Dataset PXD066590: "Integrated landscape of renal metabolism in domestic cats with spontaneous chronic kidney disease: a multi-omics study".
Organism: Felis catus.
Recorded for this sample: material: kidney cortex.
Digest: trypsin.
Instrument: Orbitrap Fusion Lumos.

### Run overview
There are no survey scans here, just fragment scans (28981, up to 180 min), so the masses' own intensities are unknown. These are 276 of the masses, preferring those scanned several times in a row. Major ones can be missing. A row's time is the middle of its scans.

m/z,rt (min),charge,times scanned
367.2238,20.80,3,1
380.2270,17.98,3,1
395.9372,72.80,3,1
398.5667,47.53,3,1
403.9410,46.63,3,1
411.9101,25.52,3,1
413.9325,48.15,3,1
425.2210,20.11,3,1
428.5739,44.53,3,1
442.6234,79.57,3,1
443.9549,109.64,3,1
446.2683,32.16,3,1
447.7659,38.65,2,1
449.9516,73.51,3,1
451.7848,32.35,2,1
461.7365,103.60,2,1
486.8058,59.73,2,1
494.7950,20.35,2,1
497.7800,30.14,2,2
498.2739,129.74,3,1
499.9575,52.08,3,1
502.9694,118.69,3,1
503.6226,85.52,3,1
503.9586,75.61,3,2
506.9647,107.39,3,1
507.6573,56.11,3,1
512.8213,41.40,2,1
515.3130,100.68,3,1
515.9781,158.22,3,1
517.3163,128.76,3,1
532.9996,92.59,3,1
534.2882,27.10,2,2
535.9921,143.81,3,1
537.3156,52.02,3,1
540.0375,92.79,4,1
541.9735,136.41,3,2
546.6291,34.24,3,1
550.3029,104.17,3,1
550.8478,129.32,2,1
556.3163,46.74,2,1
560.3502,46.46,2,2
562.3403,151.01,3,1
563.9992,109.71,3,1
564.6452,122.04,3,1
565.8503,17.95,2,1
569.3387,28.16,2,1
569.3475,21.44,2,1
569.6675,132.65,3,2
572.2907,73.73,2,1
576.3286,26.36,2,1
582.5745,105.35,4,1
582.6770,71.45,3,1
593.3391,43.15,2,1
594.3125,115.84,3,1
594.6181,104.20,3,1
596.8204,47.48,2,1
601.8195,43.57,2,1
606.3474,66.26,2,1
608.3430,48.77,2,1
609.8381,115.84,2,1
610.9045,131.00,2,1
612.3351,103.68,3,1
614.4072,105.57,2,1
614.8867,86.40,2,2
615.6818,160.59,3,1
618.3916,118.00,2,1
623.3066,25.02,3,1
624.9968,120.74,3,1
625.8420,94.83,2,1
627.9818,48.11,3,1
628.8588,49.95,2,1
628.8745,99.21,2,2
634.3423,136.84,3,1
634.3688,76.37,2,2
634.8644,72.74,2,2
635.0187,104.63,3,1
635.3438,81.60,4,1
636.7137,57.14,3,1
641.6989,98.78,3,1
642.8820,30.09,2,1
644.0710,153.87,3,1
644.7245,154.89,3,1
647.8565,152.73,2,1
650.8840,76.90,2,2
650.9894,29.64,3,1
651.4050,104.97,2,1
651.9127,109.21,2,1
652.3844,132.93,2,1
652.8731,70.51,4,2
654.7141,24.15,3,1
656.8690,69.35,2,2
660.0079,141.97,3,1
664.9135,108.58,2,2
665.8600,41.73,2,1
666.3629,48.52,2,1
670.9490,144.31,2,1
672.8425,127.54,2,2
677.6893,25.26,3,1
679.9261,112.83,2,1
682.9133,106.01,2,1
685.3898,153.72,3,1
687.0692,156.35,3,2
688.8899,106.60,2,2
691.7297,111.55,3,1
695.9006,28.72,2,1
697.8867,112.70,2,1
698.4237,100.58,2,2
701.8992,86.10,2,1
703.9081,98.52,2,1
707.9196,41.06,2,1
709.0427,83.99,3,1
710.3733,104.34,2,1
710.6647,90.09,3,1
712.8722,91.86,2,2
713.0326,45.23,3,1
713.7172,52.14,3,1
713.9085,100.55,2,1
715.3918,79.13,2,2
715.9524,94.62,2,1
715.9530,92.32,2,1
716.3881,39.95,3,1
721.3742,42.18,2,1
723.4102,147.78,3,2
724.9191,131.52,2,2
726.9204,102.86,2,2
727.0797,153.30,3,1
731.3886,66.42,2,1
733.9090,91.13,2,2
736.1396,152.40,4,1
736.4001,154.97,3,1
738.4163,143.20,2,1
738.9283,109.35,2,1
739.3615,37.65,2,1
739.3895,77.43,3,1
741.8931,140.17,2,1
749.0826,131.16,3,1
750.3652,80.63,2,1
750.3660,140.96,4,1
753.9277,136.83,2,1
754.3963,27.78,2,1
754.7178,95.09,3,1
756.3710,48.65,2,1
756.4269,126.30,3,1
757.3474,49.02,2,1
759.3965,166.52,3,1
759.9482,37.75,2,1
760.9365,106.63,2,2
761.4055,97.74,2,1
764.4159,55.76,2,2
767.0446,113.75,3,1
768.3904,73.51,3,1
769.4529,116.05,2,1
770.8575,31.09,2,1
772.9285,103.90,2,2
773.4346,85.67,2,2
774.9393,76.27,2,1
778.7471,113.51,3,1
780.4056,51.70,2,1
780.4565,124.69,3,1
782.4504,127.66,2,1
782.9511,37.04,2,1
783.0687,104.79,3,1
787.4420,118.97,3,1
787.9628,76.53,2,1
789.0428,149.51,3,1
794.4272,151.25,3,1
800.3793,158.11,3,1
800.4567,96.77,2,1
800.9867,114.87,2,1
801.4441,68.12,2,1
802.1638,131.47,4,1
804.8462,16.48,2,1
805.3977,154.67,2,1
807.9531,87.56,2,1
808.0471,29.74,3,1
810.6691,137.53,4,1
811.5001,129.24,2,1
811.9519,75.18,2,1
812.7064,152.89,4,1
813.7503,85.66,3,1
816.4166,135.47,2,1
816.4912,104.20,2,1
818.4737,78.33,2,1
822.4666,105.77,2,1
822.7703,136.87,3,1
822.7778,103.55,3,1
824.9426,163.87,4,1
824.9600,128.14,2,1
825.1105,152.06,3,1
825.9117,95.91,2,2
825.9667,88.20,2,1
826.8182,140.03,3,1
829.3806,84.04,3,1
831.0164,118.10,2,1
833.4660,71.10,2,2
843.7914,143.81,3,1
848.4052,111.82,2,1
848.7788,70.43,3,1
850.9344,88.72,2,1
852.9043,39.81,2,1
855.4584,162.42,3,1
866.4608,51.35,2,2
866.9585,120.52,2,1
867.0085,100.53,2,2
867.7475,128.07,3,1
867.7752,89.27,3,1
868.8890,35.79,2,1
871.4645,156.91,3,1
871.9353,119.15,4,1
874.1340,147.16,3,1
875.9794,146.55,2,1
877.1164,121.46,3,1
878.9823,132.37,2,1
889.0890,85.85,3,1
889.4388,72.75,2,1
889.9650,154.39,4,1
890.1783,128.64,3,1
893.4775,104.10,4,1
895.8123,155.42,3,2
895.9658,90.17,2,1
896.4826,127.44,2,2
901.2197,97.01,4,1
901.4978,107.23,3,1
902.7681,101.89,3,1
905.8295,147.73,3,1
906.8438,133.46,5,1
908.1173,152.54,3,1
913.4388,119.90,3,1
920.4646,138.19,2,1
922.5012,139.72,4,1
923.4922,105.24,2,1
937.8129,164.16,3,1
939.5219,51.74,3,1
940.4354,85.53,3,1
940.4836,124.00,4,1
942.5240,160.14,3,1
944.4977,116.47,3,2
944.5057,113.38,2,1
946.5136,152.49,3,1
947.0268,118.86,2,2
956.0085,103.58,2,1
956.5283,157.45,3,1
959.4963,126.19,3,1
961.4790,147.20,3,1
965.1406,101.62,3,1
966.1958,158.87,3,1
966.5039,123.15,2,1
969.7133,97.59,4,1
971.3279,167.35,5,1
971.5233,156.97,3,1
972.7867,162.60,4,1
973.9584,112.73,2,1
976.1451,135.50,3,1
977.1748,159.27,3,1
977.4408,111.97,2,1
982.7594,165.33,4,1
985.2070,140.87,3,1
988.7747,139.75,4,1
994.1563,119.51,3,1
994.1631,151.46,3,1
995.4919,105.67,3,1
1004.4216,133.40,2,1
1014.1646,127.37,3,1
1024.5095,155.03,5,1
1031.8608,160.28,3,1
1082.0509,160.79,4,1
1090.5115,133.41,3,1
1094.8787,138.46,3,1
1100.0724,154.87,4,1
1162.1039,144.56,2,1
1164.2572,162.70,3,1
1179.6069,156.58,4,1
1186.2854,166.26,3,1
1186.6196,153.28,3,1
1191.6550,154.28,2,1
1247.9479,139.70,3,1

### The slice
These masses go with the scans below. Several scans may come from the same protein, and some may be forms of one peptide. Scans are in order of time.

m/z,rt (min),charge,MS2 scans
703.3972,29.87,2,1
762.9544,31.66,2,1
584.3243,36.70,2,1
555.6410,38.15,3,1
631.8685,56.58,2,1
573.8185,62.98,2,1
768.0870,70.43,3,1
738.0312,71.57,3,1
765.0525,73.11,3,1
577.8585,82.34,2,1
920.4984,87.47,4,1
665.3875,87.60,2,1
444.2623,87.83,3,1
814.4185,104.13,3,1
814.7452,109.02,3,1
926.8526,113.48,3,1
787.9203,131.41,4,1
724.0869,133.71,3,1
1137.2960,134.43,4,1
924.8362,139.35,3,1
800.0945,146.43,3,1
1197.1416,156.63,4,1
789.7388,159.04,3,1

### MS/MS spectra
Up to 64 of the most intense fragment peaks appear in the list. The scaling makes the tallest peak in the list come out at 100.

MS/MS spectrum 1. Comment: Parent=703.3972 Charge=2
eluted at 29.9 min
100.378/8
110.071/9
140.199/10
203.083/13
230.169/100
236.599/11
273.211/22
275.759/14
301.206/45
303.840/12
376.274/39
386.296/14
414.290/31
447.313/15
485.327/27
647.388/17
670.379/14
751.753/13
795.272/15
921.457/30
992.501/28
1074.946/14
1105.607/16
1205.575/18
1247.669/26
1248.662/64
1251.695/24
ID: (tmt)-ALANC(cam)Q(deam)AAK(tmt) [0.80]; or (tmt)-ALAN(deam)C(cam)QAAK(tmt) [0.15]
Interpreted peaks for the first candidate: 230.169 = whole tag, 273.211 = a1, 301.206 = b1, 376.274 = y1, 386.296 = a2, 414.290 = b2, 447.313 = y2, 485.327 = b3, 647.388 = y4, 921.457 = y6, 992.501 = y7

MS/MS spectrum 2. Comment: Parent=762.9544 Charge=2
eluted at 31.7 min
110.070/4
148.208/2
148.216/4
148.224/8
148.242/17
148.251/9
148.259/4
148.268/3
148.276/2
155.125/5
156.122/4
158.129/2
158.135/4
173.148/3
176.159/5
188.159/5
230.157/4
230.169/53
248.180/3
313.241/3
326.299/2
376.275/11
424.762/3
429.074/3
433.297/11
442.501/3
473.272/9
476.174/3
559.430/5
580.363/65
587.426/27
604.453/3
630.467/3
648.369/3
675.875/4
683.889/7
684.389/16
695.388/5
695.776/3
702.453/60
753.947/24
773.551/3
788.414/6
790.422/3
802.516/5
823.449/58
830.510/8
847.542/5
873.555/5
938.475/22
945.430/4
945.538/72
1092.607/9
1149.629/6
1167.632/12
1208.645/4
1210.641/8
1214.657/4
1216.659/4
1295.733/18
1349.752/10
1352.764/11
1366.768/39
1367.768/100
ID: (tmt)-K(tmt)DGADFGK(tmt) [0.99]
Interpreted peaks: 230.169 = whole tag, 376.275 = y1, 433.297 = y2, 473.272 = b5^2, 559.430 = a1, 580.363 = y3, 587.426 = b1, 695.388 = y4, 702.453 = b2, 753.947 = parent-H2O^2, 802.516 = a4, 823.449 = y6, 830.510 = b4, 938.475 = y7, 945.538 = b5, 1092.607 = b6, 1149.629 = b7

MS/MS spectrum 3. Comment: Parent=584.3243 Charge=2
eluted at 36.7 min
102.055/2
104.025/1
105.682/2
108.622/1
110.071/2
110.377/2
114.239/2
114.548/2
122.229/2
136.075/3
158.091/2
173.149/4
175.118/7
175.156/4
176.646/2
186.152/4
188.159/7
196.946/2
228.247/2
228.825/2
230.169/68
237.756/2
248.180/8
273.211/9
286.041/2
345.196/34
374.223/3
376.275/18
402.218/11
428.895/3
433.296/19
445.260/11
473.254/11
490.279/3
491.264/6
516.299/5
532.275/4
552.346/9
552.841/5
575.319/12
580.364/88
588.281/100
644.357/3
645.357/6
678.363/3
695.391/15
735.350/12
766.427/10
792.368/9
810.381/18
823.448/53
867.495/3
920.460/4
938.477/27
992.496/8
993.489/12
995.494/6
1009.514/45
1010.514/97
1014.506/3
Compared with scan 2, the neutral mass is about 357.26 Da lighter. Shared peaks include that scan's y1, y2, y3, y4 and y6. Shifted by that mass: that scan's b2 to 345.196 (b1 here), b4 to 473.254 (b3 here), b5 to 588.281 (b4 here), b6 to 735.350 (b5 here), b7 to 792.368 (b6 here).
ID: (tmt)-DGADFGK(tmt) [0.99]
Interpreted peaks: 230.169 = whole tag, 345.196 = b1, 374.223 = a2, 376.275 = y1, 402.218 = b2, 433.296 = y2, 445.260 = a3, 473.254 = b3, 575.319 = parent-H2O^2, 580.364 = y3, 588.281 = b4, 678.363 = y4-NH3, 695.391 = y4, 735.350 = b5, 766.427 = y5, 792.368 = b6, 823.448 = y6

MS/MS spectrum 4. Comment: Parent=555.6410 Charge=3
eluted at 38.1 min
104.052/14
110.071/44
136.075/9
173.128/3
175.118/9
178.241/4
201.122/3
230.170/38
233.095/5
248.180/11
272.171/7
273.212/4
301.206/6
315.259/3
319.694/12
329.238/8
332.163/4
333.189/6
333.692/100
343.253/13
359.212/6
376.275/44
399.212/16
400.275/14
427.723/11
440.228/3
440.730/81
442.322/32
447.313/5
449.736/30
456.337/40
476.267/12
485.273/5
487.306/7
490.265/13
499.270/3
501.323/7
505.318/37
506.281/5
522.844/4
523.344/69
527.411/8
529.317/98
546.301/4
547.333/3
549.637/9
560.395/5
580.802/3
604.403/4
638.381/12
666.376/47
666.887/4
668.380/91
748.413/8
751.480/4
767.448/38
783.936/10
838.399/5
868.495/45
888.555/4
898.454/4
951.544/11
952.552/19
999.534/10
ID: (tmt)-AVEHMTVYEK(tmt) [0.99]
Interpreted peaks: 104.052 = imm(M), 110.071 = imm(H), 136.075 = imm(Y), 173.128 = int(TV-CO), 201.122 = int(TV), 230.170 = whole tag, 233.095 = int(MT), 273.212 = a1, 301.206 = b1, 332.163 = int(MTV), 333.692 = b4^2, 376.275 = y1, 399.212 = b5^2, 400.275 = b2, 440.730 = b6-H2O^2, 449.736 = b6^2, 487.306 = y2-H2O, 490.265 = b7-H2O^2, 499.270 = b7^2, 501.323 = a3, 505.318 = y2, 529.317 = b3, 549.637 = parent-H2O^3, 580.802 = b8^2, 638.381 = a4, 666.376 = b4, 668.380 = y3, 767.448 = y4, 868.495 = y5, 999.534 = y6

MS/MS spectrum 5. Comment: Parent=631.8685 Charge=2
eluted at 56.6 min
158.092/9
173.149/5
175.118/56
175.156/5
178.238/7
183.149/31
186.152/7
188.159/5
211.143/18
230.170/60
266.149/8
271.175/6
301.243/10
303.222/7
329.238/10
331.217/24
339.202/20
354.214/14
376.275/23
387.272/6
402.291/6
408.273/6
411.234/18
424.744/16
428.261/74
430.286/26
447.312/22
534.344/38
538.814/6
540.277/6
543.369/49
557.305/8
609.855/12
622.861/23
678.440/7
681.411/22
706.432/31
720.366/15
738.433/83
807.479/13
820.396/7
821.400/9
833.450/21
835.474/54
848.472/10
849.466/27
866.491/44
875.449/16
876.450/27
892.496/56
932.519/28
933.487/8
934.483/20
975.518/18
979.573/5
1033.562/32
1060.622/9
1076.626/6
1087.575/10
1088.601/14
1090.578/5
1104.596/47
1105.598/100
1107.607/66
ID: (tmt)-TVLYEGPVR [0.99]
Interpreted peaks: 158.092 = y1-NH3, 175.118 = y1, 230.170 = whole tag, 303.222 = a1, 331.217 = b1, 354.214 = y3-NH3, 402.291 = a2, 411.234 = y4-NH3, 428.261 = y4, 430.286 = b2, 540.277 = y5-NH3, 543.369 = b3, 557.305 = y5, 622.861 = parent-H2O^2, 678.440 = a4, 706.432 = b4, 720.366 = y6, 807.479 = a5, 833.450 = y7, 835.474 = b5, 892.496 = b6, 932.519 = y8

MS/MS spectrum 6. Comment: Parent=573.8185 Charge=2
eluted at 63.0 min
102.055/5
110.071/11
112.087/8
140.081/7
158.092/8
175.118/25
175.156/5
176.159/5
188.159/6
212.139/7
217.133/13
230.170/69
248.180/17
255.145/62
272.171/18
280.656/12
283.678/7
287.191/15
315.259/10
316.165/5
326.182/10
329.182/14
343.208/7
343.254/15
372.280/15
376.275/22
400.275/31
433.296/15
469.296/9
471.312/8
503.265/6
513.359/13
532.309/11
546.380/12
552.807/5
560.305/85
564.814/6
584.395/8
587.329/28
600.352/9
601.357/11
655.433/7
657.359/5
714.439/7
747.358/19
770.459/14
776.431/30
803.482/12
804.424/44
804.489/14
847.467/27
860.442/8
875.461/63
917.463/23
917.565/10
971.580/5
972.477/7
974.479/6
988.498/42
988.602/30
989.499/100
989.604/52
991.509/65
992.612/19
ID: (tmt)-GLC(cam)PFAPR [0.99]
Interpreted peaks: 112.087 = imm(R-NH3), 158.092 = y1-NH3, 175.118 = y1, 230.170 = whole tag, 255.145 = y2-NH3, 272.171 = y2, 287.191 = b1, 316.165 = int(PFA), 326.182 = y3-NH3, 343.208 = y3, 372.280 = a2, 400.275 = b2, 532.309 = a3, 560.305 = b3, 564.814 = parent-H2O^2, 587.329 = y5, 657.359 = b4, 747.358 = y6, 776.431 = a5, 804.424 = b5, 847.467 = a6, 860.442 = y7, 875.461 = b6

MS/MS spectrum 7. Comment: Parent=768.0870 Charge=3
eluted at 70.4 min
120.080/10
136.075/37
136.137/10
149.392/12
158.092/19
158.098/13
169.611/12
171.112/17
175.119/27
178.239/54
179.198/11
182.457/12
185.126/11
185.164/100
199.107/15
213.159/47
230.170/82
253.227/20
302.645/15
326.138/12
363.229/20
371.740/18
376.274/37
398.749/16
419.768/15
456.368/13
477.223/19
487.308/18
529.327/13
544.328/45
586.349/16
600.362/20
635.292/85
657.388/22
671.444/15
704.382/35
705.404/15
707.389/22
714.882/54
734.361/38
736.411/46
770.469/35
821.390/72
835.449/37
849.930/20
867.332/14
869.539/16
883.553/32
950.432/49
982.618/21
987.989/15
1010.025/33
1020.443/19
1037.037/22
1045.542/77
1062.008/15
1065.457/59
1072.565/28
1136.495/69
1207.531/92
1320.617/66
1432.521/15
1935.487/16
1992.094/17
ID: IVANGK(tmt)GILAADESVGTMGNR [0.99]
Interpreted peaks: 158.092 = y1-NH3, 171.112 = int(VA), 175.119 = y1, 185.126 = int(LA), 185.164 = a2, 213.159 = b2, 230.170 = whole tag, 477.223 = y4, 529.327 = int(NGK(tmt)), 586.349 = int(NGK(tmt)G), 600.362 = int(ANGK(tmt)), 635.292 = y6, 734.361 = y7, 821.390 = y8, 869.539 = b7, 950.432 = y9, 982.618 = b8, 1010.025 = y18^2, 1037.037 = y19-NH3^2, 1045.542 = y19^2, 1065.457 = y10, 1136.495 = y11, 1207.531 = y12, 1320.617 = y13

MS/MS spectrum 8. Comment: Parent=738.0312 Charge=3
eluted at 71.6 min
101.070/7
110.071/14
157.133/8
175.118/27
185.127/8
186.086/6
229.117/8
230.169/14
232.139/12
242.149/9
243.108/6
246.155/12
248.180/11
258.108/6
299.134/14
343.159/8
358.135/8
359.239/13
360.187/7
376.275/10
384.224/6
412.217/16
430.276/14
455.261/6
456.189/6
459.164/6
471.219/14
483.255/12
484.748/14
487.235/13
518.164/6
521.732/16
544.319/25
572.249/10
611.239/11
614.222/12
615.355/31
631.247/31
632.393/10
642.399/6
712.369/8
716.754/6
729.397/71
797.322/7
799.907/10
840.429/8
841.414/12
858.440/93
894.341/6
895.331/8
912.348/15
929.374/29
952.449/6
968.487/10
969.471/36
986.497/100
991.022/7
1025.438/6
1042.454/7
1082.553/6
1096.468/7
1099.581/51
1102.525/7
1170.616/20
ID: IDNQC(cam)PSNLAIQENANALAR [0.99]
Interpreted peaks: 101.070 = imm(Q), 157.133 = int(LA-CO), 175.118 = y1, 185.127 = int(LA), 186.086 = int(NA), 229.117 = b2, 242.149 = int(IQ), 243.108 = int(NQ), 246.155 = y2, 258.108 = int(QE), 299.134 = int(PSN), 343.159 = b3, 358.135 = int(DNQ), 359.239 = y3, 412.217 = int(PSNL), 430.276 = y4, 459.164 = int(C(cam)PSN), 471.219 = b4, 483.255 = int(PSNLA), 484.748 = y9-H2O^2, 518.164 = int(DNQC(cam)), 544.319 = y5, 614.222 = b5-NH3, 615.355 = y6, 631.247 = b5, 712.369 = y7-NH3, 729.397 = y7, 797.322 = b7-H2O, 840.429 = y8-H2O, 841.414 = y8-NH3, 858.440 = y8, 912.348 = b8-NH3, 929.374 = b8, 968.487 = y9-H2O, 969.471 = y9-NH3, 986.497 = y9, 1025.438 = b9-NH3, 1042.454 = b9, 1082.553 = y10-NH3, 1096.468 = b10-NH3, 1099.581 = y10, 1170.616 = y11

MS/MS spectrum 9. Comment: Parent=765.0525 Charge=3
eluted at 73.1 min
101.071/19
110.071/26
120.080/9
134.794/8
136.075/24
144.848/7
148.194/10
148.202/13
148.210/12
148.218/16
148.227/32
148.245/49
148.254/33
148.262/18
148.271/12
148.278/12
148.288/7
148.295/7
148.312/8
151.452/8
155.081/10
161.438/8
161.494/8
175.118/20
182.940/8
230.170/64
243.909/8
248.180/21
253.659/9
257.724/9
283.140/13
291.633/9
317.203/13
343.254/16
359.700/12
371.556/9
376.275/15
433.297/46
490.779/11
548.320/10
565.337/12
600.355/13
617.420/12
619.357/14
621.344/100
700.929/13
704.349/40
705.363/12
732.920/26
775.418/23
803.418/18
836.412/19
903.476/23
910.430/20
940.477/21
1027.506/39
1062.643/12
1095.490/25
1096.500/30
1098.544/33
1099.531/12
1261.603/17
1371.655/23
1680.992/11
ID: (tmt)-LYDPGQQYASHVC(cam)QLQR with an M+1 precursor [0.99]
Interpreted peaks: 101.071 = imm(Q), 110.071 = imm(H), 136.075 = imm(Y), 175.118 = y1, 230.170 = whole tag, 283.140 = int(PGQ), 343.254 = b1, 621.344 = b3, 704.349 = y5, 775.418 = b5, 803.418 = y6, 903.476 = b6, 940.477 = y7, 1027.506 = y8, 1098.544 = y9, 1261.603 = y10, 1371.655 = y11-H2O

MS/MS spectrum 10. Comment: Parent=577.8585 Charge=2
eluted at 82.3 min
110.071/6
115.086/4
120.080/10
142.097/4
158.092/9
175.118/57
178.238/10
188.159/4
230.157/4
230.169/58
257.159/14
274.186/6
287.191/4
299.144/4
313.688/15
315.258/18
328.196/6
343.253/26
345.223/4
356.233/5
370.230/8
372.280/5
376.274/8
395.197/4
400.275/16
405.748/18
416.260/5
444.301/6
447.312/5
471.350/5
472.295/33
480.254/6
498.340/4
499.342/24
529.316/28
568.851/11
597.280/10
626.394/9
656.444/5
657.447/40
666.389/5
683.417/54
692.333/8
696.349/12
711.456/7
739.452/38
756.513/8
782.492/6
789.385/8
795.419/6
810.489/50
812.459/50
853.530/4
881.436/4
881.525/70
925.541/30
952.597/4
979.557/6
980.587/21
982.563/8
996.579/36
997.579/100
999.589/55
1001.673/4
ID: (tmt)-LEGPLAAVR [0.99]
Interpreted peaks: 158.092 = y1-NH3, 175.118 = y1, 230.169 = whole tag, 257.159 = y2-NH3, 274.186 = y2, 315.258 = a1, 328.196 = y3-NH3, 343.253 = b1, 345.223 = y3, 416.260 = y4, 444.301 = a2, 472.295 = b2, 529.316 = b3, 568.851 = parent-H2O^2, 626.394 = y6, 666.389 = y7-NH3, 683.417 = y7, 711.456 = a5, 739.452 = b5, 782.492 = a6, 810.489 = b6, 812.459 = y8, 853.530 = a7, 881.525 = b7, 952.597 = a8, 980.587 = b8

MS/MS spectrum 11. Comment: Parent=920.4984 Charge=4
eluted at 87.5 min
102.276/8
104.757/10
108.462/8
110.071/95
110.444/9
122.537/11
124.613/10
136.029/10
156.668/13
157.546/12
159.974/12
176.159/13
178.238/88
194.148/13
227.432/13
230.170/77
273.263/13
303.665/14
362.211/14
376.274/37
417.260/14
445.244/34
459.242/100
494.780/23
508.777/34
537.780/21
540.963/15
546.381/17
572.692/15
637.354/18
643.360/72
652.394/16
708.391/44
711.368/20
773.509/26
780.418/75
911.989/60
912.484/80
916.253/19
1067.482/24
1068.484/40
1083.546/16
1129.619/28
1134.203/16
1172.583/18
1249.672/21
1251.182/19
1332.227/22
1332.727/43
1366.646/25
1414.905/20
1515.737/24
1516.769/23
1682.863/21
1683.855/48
ID: (tmt)-ALNDHHVYLEGTLLK(tmt)PN(deam)MVTAGHAC(cam)TK(tmt) [0.60]
Interpreted peaks: 110.071 = imm(H), 230.170 = whole tag, 376.274 = y1, 459.242 = b6^2, 508.777 = b7^2, 537.780 = y8^2, 637.354 = y3, 643.360 = b4, 708.391 = y4, 711.368 = b10^2, 780.418 = b5, 1129.619 = y17^2, 1332.227 = y20^2, 1332.727 = y20^2 13C

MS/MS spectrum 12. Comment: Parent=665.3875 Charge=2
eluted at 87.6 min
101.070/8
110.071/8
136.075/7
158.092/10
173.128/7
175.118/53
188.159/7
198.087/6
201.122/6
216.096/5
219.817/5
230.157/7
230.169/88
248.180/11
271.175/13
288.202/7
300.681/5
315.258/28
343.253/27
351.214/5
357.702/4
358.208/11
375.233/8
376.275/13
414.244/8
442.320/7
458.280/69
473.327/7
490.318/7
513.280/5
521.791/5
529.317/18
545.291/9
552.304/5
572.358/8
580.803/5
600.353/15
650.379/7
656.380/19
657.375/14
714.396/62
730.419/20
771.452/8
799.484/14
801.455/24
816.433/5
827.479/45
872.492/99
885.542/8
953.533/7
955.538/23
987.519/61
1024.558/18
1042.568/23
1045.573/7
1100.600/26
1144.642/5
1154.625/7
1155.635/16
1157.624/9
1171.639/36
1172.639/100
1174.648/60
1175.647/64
ID: (tmt)-LDAAGGLQSLR [0.99]
Interpreted peaks: 101.070 = imm(Q), 158.092 = y1-NH3, 173.128 = int(SL-CO), 175.118 = y1, 198.087 = int(QS-H2O), 201.122 = int(SL), 216.096 = int(QS), 230.169 = whole tag, 271.175 = y2-NH3, 288.202 = y2, 315.258 = a1, 343.253 = b1, 358.208 = y3-NH3, 375.233 = y3, 458.280 = b2, 529.317 = b3, 572.358 = a4, 600.353 = b4, 656.380 = parent-H2O^2, 657.375 = b5, 714.396 = b6, 730.419 = y7, 799.484 = a7, 801.455 = y8, 827.479 = b7, 872.492 = y9, 955.538 = b8, 987.519 = y10, 1024.558 = b9-H2O, 1042.568 = b9

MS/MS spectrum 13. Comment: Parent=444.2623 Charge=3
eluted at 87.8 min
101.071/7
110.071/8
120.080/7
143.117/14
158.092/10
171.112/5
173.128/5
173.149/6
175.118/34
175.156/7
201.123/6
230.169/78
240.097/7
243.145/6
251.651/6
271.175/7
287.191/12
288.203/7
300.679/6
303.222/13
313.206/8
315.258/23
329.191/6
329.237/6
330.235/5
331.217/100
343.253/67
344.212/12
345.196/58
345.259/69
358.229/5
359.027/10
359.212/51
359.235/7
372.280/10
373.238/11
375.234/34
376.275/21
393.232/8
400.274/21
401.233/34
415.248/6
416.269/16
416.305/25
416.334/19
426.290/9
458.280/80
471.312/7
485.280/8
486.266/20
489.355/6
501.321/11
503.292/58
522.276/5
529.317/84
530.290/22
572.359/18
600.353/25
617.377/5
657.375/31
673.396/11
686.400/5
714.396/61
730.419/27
ID: (tmt)-LDAAGGLQSLR with an M+1 precursor [0.99]
Interpreted peaks: 101.071 = imm(Q), 143.117 = int(GL-CO), 158.092 = y1-NH3, 171.112 = int(GL), 173.128 = int(SL-CO), 175.118 = y1, 201.123 = int(SL), 230.169 = whole tag, 243.145 = y4-H2O^2, 271.175 = y2-NH3, 288.203 = y2, 315.258 = a1, 343.253 = b1, 375.234 = y3, 401.233 = y8^2, 458.280 = b2, 485.280 = y4-H2O, 486.266 = y4-NH3, 501.321 = a3, 503.292 = y4, 529.317 = b3, 572.359 = a4, 600.353 = b4, 657.375 = b5, 673.396 = y6, 686.400 = a6, 714.396 = b6, 730.419 = y7

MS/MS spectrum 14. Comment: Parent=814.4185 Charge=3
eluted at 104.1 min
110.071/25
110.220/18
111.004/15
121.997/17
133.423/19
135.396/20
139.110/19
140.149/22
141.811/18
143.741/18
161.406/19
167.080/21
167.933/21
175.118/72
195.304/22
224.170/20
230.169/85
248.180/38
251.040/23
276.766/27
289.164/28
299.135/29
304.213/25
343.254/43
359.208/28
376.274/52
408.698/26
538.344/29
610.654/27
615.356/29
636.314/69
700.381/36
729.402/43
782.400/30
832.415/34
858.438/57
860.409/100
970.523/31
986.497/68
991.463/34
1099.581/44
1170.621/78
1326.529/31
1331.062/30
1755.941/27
Against scan 8, the neutral mass is about 229.16 Da heavier. Recurring here: that scan's y1, y6, y7, y8, y9, y10 and y11. Shifted by that mass: scan 8's b4 to 700.381, b5 to 860.409.
ID: (tmt)-IDNQC(cam)PSNLAIQENANALAR [0.99]
Interpreted peaks: 175.118 = y1, 230.169 = whole tag, 299.135 = int(PSN), 343.254 = b1, 615.356 = y6, 700.381 = b4, 729.402 = y7, 832.415 = a5, 858.438 = y8, 860.409 = b5, 986.497 = y9, 1099.581 = y10, 1170.621 = y11

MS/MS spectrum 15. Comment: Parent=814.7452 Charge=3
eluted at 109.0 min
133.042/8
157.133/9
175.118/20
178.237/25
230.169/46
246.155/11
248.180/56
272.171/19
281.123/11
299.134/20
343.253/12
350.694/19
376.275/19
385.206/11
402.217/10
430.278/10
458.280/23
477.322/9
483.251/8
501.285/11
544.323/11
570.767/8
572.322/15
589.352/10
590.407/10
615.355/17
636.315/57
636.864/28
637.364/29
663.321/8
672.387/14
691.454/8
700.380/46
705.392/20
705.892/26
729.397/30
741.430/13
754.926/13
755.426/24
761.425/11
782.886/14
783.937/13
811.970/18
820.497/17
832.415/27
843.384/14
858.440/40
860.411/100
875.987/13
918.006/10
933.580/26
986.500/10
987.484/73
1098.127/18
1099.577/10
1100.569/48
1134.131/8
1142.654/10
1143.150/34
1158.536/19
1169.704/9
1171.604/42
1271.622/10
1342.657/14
Compared with scan 14, this peptide measures about 0.98 Da heavier. The peaks in common include scan 14's b1, b4, b5, y1, y6, y7 and y8. Moved by the same mass: scan 14's y9 to 987.484, y10 to 1100.569, y11 to 1171.604.
ID: (tmt)-IDNQC(cam)PSNLAIQ(deam)ENANALAR [0.98]
Interpreted peaks: 133.042 = imm(C(cam)), 175.118 = y1, 230.169 = whole tag, 246.155 = y2, 281.123 = int(PSN-H2O), 299.134 = int(PSN), 343.253 = b1, 430.278 = y4, 458.280 = b2, 483.251 = int(PSNLA), 544.323 = y5, 572.322 = b3, 615.355 = y6, 672.387 = a4, 700.380 = b4, 729.397 = y7, 832.415 = a5, 843.384 = b5-NH3, 858.440 = y8, 860.411 = b5, 987.484 = y9, 1100.569 = y10, 1158.536 = b8, 1171.604 = y11, 1271.622 = b9, 1342.657 = b10

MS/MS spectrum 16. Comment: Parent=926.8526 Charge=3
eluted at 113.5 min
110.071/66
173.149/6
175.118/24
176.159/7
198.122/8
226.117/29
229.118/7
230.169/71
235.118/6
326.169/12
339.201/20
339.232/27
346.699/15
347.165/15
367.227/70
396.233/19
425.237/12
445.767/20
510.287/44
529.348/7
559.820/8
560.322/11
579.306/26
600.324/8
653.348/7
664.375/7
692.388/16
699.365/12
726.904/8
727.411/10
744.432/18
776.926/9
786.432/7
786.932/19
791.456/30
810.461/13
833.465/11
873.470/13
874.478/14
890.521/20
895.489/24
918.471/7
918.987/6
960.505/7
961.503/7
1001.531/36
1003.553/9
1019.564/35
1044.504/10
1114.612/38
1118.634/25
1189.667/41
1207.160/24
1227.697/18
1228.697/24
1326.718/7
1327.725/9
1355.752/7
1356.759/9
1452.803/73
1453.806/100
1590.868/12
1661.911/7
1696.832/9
ID: (tmt)-HPDLVVEVAHPQIIQESGAQILR [0.99]
Interpreted peaks: 110.071 = imm(H), 175.118 = y1, 198.122 = int(PQ-CO), 226.117 = int(PQ), 229.118 = int(DL), 230.169 = whole tag, 235.118 = int(HP), 326.169 = int(PDL), 339.201 = int(PQI), 339.232 = a1, 346.699 = b4^2, 367.227 = b1, 396.233 = b5^2, 425.237 = int(PDLV), 445.767 = b6^2, 510.287 = b7^2, 529.348 = y4, 559.820 = b8^2, 560.322 = b8^2 13C, 579.306 = b3, 653.348 = int(PDLVVE), 692.388 = b4, 726.904 = y13^2, 727.411 = y7-NH3, 744.432 = y7, 786.432 = y14-H2O^2, 786.932 = y14-NH3^2, 791.456 = b5, 873.470 = y8, 874.478 = y8 13C, 890.521 = b6, 1001.531 = y9, 1019.564 = b7, 1114.612 = y10, 1118.634 = b8, 1189.667 = b9, 1227.697 = y11, 1228.697 = y11 13C, 1326.718 = b10, 1327.725 = b10 13C, 1355.752 = y12, 1356.759 = y12 13C, 1452.803 = y13, 1453.806 = y13 13C

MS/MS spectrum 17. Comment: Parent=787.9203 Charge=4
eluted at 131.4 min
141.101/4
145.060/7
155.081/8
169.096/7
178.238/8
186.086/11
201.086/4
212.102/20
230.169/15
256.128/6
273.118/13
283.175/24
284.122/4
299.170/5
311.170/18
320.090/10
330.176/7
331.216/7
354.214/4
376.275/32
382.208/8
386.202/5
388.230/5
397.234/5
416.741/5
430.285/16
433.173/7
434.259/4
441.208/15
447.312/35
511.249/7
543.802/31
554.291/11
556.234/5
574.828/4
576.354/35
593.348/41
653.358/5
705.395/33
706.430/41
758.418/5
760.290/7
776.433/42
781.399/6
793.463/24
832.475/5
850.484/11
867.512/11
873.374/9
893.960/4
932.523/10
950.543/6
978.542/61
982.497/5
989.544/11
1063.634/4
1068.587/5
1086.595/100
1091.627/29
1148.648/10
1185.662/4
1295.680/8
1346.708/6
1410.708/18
ID: (tmt)-TVYISGQIGM(ox)DPASGQLVPGGVAEEAK(tmt) [0.99]
Interpreted peaks: 141.101 = int(PA-CO), 145.060 = int(SG), 155.081 = int(PG), 169.096 = int(PA), 186.086 = int(GQ), 201.086 = int(AE), 212.102 = int(PGG), 230.169 = whole tag, 256.128 = int(PAS), 273.118 = int(SGQ), 284.122 = int(DPA), 299.170 = int(GQI), 311.170 = int(VPGG), 320.090 = int(GM(ox)D), 331.216 = b1, 376.275 = y1, 382.208 = int(PGGVA), 386.202 = int(ISGQ), 430.285 = b2, 433.173 = int(IGM(ox)D), 441.208 = int(PASGQ), 447.312 = y2, 511.249 = int(PGGVAE), 543.802 = y9^2, 554.291 = int(PASGQL), 576.354 = y3, 593.348 = b3, 705.395 = y4, 706.430 = b4, 758.418 = y5-H2O, 776.433 = y5, 793.463 = b5, 832.475 = b6-H2O, 850.484 = b6, 932.523 = y7, 950.543 = a7, 978.542 = b7, 989.544 = y8, 1063.634 = a8, 1068.587 = y9-H2O, 1086.595 = y9, 1091.627 = b8, 1148.648 = b9, 1185.662 = y10, 1295.680 = b10, 1346.708 = b11-CH4SO, 1410.708 = b11

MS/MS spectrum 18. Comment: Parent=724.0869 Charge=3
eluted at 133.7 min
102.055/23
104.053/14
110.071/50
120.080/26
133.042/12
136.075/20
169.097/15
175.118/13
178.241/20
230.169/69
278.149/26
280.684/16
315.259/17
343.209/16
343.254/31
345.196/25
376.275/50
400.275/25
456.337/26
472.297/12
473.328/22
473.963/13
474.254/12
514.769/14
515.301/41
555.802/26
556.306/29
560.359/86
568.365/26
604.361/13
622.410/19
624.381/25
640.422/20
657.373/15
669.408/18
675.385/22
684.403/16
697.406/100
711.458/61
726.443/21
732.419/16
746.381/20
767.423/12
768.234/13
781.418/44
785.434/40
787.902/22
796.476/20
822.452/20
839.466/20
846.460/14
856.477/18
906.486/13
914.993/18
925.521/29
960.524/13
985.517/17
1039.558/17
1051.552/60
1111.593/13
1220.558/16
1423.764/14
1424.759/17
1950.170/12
ID: (tmt)-LLPSAPPTLPDSQPALPAR [0.99]
Interpreted peaks: 175.118 = y1, 230.169 = whole tag, 315.259 = a1, 343.209 = y3, 343.254 = b1, 456.337 = b2, 622.410 = b4-H2O, 624.381 = y6, 640.422 = b4, 711.458 = b5, 822.452 = y8-NH3, 839.466 = y8, 1051.552 = y10

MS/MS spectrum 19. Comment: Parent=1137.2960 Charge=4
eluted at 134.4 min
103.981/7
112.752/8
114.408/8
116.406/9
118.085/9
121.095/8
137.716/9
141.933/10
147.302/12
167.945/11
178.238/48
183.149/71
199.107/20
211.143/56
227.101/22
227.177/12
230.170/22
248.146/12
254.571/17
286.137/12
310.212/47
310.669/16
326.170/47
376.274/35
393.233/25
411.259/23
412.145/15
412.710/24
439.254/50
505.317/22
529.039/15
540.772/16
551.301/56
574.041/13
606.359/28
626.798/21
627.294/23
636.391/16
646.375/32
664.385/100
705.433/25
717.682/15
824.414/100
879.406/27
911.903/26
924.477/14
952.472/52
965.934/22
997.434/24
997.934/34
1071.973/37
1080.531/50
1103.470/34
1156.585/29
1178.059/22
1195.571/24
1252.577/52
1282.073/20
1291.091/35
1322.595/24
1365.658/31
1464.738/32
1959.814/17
ID: (tmt)-YASIC(cam)QQN(deam)GLVPIVEPEVLPDGDHDM(ox)EHC(cam)QYVTEK(tmt) [0.98]
Interpreted peaks: 183.149 = int(PI-CO), 199.107 = int(EP-CO), 211.143 = int(PI), 227.101 = int(EP), 230.170 = whole tag, 286.137 = int(N(deam)GL), 310.212 = int(LVP), 326.170 = int(VEP), 376.274 = y1, 393.233 = b1, 439.254 = int(PIVE), 505.317 = y2, 551.301 = b3, 606.359 = y3, 636.391 = a4, 646.375 = b4-H2O, 664.385 = b4, 705.433 = y4, 824.414 = b5, 924.477 = a6, 952.472 = b6, 997.434 = y14^2, 997.934 = y14^2 13C, 1080.531 = b7, 1103.470 = y16^2, 1156.585 = y7, 1252.577 = b9, 1322.595 = y20^2, 1365.658 = b10, 1464.738 = b11

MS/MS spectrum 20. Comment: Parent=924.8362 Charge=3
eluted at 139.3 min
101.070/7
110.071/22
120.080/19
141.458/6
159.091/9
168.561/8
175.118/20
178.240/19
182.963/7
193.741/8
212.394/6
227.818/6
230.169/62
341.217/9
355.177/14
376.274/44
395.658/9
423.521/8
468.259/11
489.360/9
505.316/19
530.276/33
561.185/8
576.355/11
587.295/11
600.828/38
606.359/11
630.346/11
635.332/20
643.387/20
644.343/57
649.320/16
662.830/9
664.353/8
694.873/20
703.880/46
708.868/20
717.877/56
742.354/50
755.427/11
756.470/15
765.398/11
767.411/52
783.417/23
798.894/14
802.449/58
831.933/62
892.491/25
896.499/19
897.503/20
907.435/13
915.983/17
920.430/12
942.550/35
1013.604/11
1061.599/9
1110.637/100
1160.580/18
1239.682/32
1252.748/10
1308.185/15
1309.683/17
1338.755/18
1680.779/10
ID: (tmt)-EK(tmt)PEEESFVEPAWLVQLQR [0.99]
Interpreted peaks: 101.070 = imm(Q), 120.080 = imm(F), 159.091 = imm(W), 175.118 = y1, 230.169 = whole tag, 341.217 = int(LVQ), 355.177 = int(PAW), 468.259 = int(PAWL), 600.828 = b6^2, 635.332 = b7-H2O^2, 643.387 = y5, 644.343 = b7^2, 708.868 = b8-H2O^2, 717.877 = b8^2, 756.470 = y6, 767.411 = b9^2, 831.933 = b10^2, 915.983 = b12^2, 1110.637 = y9, 1239.682 = y10, 1338.755 = y11

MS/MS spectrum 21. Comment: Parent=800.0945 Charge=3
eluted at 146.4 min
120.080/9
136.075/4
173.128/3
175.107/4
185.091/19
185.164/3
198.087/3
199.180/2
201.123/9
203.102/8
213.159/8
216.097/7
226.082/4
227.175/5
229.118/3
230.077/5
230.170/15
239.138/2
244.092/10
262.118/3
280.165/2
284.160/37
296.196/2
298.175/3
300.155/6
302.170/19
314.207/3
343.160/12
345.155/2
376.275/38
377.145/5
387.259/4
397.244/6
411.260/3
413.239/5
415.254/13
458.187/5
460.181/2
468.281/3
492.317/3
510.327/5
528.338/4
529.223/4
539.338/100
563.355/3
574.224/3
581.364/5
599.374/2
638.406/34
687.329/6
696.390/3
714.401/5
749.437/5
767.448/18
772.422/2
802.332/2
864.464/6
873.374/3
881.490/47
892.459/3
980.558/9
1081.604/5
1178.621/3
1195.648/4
ID: TTVLLADINDFNTVNEVYK(tmt) [0.99]
Interpreted peaks: 120.080 = imm(F), 136.075 = imm(Y), 173.128 = int(TV-CO), 175.107 = a2, 185.091 = b2-H2O, 185.164 = int(VL-CO), 198.087 = int(NT-H2O), 199.180 = int(LL-CO), 201.123 = int(TV), 203.102 = b2, 213.159 = int(VL), 216.097 = int(NT), 226.082 = int(NE-H2O), 227.175 = int(LL), 229.118 = int(DI), 230.077 = int(ND), 230.170 = whole tag, 244.092 = int(NE), 262.118 = int(FN), 284.160 = b3-H2O, 296.196 = int(TVL-H2O), 300.155 = int(LAD), 302.170 = b3, 314.207 = int(TVL), 343.160 = int(DIN), 376.275 = y1, 377.145 = int(NDF), 387.259 = a4, 397.244 = b4-H2O, 413.239 = int(LLAD), 415.254 = b4, 458.187 = int(DIND), 510.327 = b5-H2O, 528.338 = b5, 539.338 = y2, 581.364 = b6-H2O, 599.374 = b6, 638.406 = y3, 696.390 = b7-H2O, 714.401 = b7, 749.437 = y4-H2O, 767.448 = y4, 864.464 = y5-NH3, 881.490 = y5, 980.558 = y6, 1081.604 = y7, 1178.621 = y8-NH3, 1195.648 = y8

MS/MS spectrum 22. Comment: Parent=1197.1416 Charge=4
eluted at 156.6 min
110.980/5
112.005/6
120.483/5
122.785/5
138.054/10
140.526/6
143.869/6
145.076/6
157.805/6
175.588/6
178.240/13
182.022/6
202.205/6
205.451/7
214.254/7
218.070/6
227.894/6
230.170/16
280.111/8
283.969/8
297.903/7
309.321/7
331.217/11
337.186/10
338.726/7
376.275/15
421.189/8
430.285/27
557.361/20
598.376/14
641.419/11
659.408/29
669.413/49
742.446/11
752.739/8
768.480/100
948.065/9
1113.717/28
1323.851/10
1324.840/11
ID: (tmt)-TVPAAVP(ox)GIC(cam)FLSGGMSEEDATLNLNAINLC(cam)PLPK(tmt)PWK(tmt) with an M+1 precursor [0.50]; or (tmt)-TVPAAVPGIC(cam)FLSGGM(ox)SEEDATLNLNAINLC(cam)PLPK(tmt)PWK(tmt) with an M+1 precursor [0.40]
Interpreted peaks for the first candidate: 230.170 = whole tag, 331.217 = b1, 376.275 = y1, 421.189 = int(IC(cam)F), 430.285 = b2, 557.361 = y5^2, 598.376 = b4, 641.419 = a5, 659.408 = y3, 669.413 = b5, 742.446 = y8^2, 768.480 = b6, 948.065 = y12^2, 1113.717 = y5, 1323.851 = y7

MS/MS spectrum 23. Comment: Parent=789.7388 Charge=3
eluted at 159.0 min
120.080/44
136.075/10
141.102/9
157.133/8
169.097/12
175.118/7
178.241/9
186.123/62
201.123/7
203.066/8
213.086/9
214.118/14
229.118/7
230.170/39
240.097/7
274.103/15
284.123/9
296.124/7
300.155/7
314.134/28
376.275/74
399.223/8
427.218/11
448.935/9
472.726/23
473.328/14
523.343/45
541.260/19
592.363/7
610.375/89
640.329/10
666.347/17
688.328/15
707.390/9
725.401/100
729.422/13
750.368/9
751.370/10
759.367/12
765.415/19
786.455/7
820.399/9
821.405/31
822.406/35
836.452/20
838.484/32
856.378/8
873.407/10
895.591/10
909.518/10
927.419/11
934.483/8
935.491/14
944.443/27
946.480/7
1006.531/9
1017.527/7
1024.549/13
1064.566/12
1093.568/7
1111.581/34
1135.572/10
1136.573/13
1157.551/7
ID: NVPTDINFANAVSDALDSFK(tmt) [0.99]
Interpreted peaks: 120.080 = imm(F), 186.123 = a2, 201.123 = int(DI-CO), 203.066 = int(SD), 214.118 = b2, 229.118 = int(DI), 230.170 = whole tag, 274.103 = int(SDA), 296.124 = int(PTD-H2O), 300.155 = int(DAL), 314.134 = int(PTD), 376.275 = y1, 427.218 = int(PTDI), 523.343 = y2, 541.260 = int(PTDIN), 592.363 = y3-H2O, 610.375 = y3, 640.329 = b6, 688.328 = int(PTDINF), 707.390 = y4-H2O, 725.401 = y4, 838.484 = y5, 909.518 = y6, 1006.531 = y7-H2O, 1024.549 = y7, 1093.568 = y8-H2O, 1111.581 = y8, 1157.551 = b11

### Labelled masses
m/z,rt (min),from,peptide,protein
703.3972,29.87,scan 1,(tmt)-ALANC(cam)Q(deam)AAK(tmt) (site uncertain),ALDOB
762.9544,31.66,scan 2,(tmt)-K(tmt)DGADFGK(tmt),ALDOB
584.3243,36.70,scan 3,(tmt)-DGADFGK(tmt),ALDOB
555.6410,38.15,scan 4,(tmt)-AVEHMTVYEK(tmt),ENPP6
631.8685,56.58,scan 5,(tmt)-TVLYEGPVR,Aspartate dehydrogenase domain-containing protein (A0ABI8AL06)
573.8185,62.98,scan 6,(tmt)-GLC(cam)PFAPR,Aspartate dehydrogenase domain-containing protein (A0ABI8AL06)
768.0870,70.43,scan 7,IVANGK(tmt)GILAADESVGTMGNR,ALDOB
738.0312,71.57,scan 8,IDNQC(cam)PSNLAIQENANALAR,ALDOB
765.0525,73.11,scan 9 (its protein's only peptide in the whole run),(tmt)-LYDPGQQYASHVC(cam)QLQR with an M+1 precursor,ARHGAP45 (rests on one peptide)
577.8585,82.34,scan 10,(tmt)-LEGPLAAVR,Aspartate dehydrogenase domain-containing protein (A0ABI8AL06)
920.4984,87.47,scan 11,(tmt)-ALNDHHVYLEGTLLK(tmt)PN(deam)MVTAGHAC(cam)TK(tmt) (uncertain),"ALDOB, if the peptide is right"
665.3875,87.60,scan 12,(tmt)-LDAAGGLQSLR,Aspartate dehydrogenase domain-containing protein (A0ABI8AL06)
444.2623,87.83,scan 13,(tmt)-LDAAGGLQSLR with an M+1 precursor,Aspartate dehydrogenase domain-containing protein (A0ABI8AL06)
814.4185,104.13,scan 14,(tmt)-IDNQC(cam)PSNLAIQENANALAR,ALDOB
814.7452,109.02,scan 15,(tmt)-IDNQC(cam)PSNLAIQ(deam)ENANALAR,ALDOB
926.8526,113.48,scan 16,(tmt)-HPDLVVEVAHPQIIQESGAQILR,Aspartate dehydrogenase domain-containing protein (A0ABI8AL06)
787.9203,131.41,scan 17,(tmt)-TVYISGQIGM(ox)DPASGQLVPGGVAEEAK(tmt),2-iminobutanoate/2-iminopropanoate deaminase (A0ABI7YKF6)
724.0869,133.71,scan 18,(tmt)-LLPSAPPTLPDSQPALPAR,SEC16A
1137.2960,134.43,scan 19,(tmt)-YASIC(cam)QQN(deam)GLVPIVEPEVLPDGDHDM(ox)EHC(cam)QYVTEK(tmt),ALDOB
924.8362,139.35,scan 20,(tmt)-EK(tmt)PEEESFVEPAWLVQLQR,SEC16A
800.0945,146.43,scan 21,TTVLLADINDFNTVNEVYK(tmt),2-iminobutanoate/2-iminopropanoate deaminase (A0ABI7YKF6)
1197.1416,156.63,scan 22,(tmt)-TVPAAVP(ox)GIC(cam)FLSGGMSEEDATLNLNAINLC(cam)PLPK(tmt)PWK(tmt) with an M+1 precursor (site uncertain),ALDOB
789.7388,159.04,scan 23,NVPTDINFANAVSDALDSFK(tmt),ENPP6

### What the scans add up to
- Scans 1, 2, 3, 7, 8, 14, 15, 19 and 22: 7 peptides of Fructose-bisphosphate aldolase (ALDOB, A0ABI7WN22). These scans cover residues 51-71, 168-175, 182-236, 288-325 and 360-368 of its 392 residues. Scan 11 may belong here too.
- Scans 4 and 23: 2 peptides of glycerophosphocholine cholinephosphodiesterase (ENPP6, A0ABI7WY19). These scans cover residues 215-234 and 348-357 of its 496 residues.
- Scans 5, 6, 10, 12, 13 and 16: 5 peptides of Aspartate dehydrogenase domain-containing protein (A0ABI8AL06). These scans cover residues 97-119, 167-177, 189-197 and 203-219 of its 313 residues.
- Scans 17 and 21: 2 peptides of 2-iminobutanoate/2-iminopropanoate deaminase (A0ABI7YKF6). These scans cover residues 194-220 and 243-261 of its 301 residues.
- Scans 18 and 20: 2 peptides of Sec16 Sec23-binding domain-containing protein (SEC16A, A0ABI8A5B2). These scans cover residues 1862-1880 and 1942-1960 of its 2552 residues.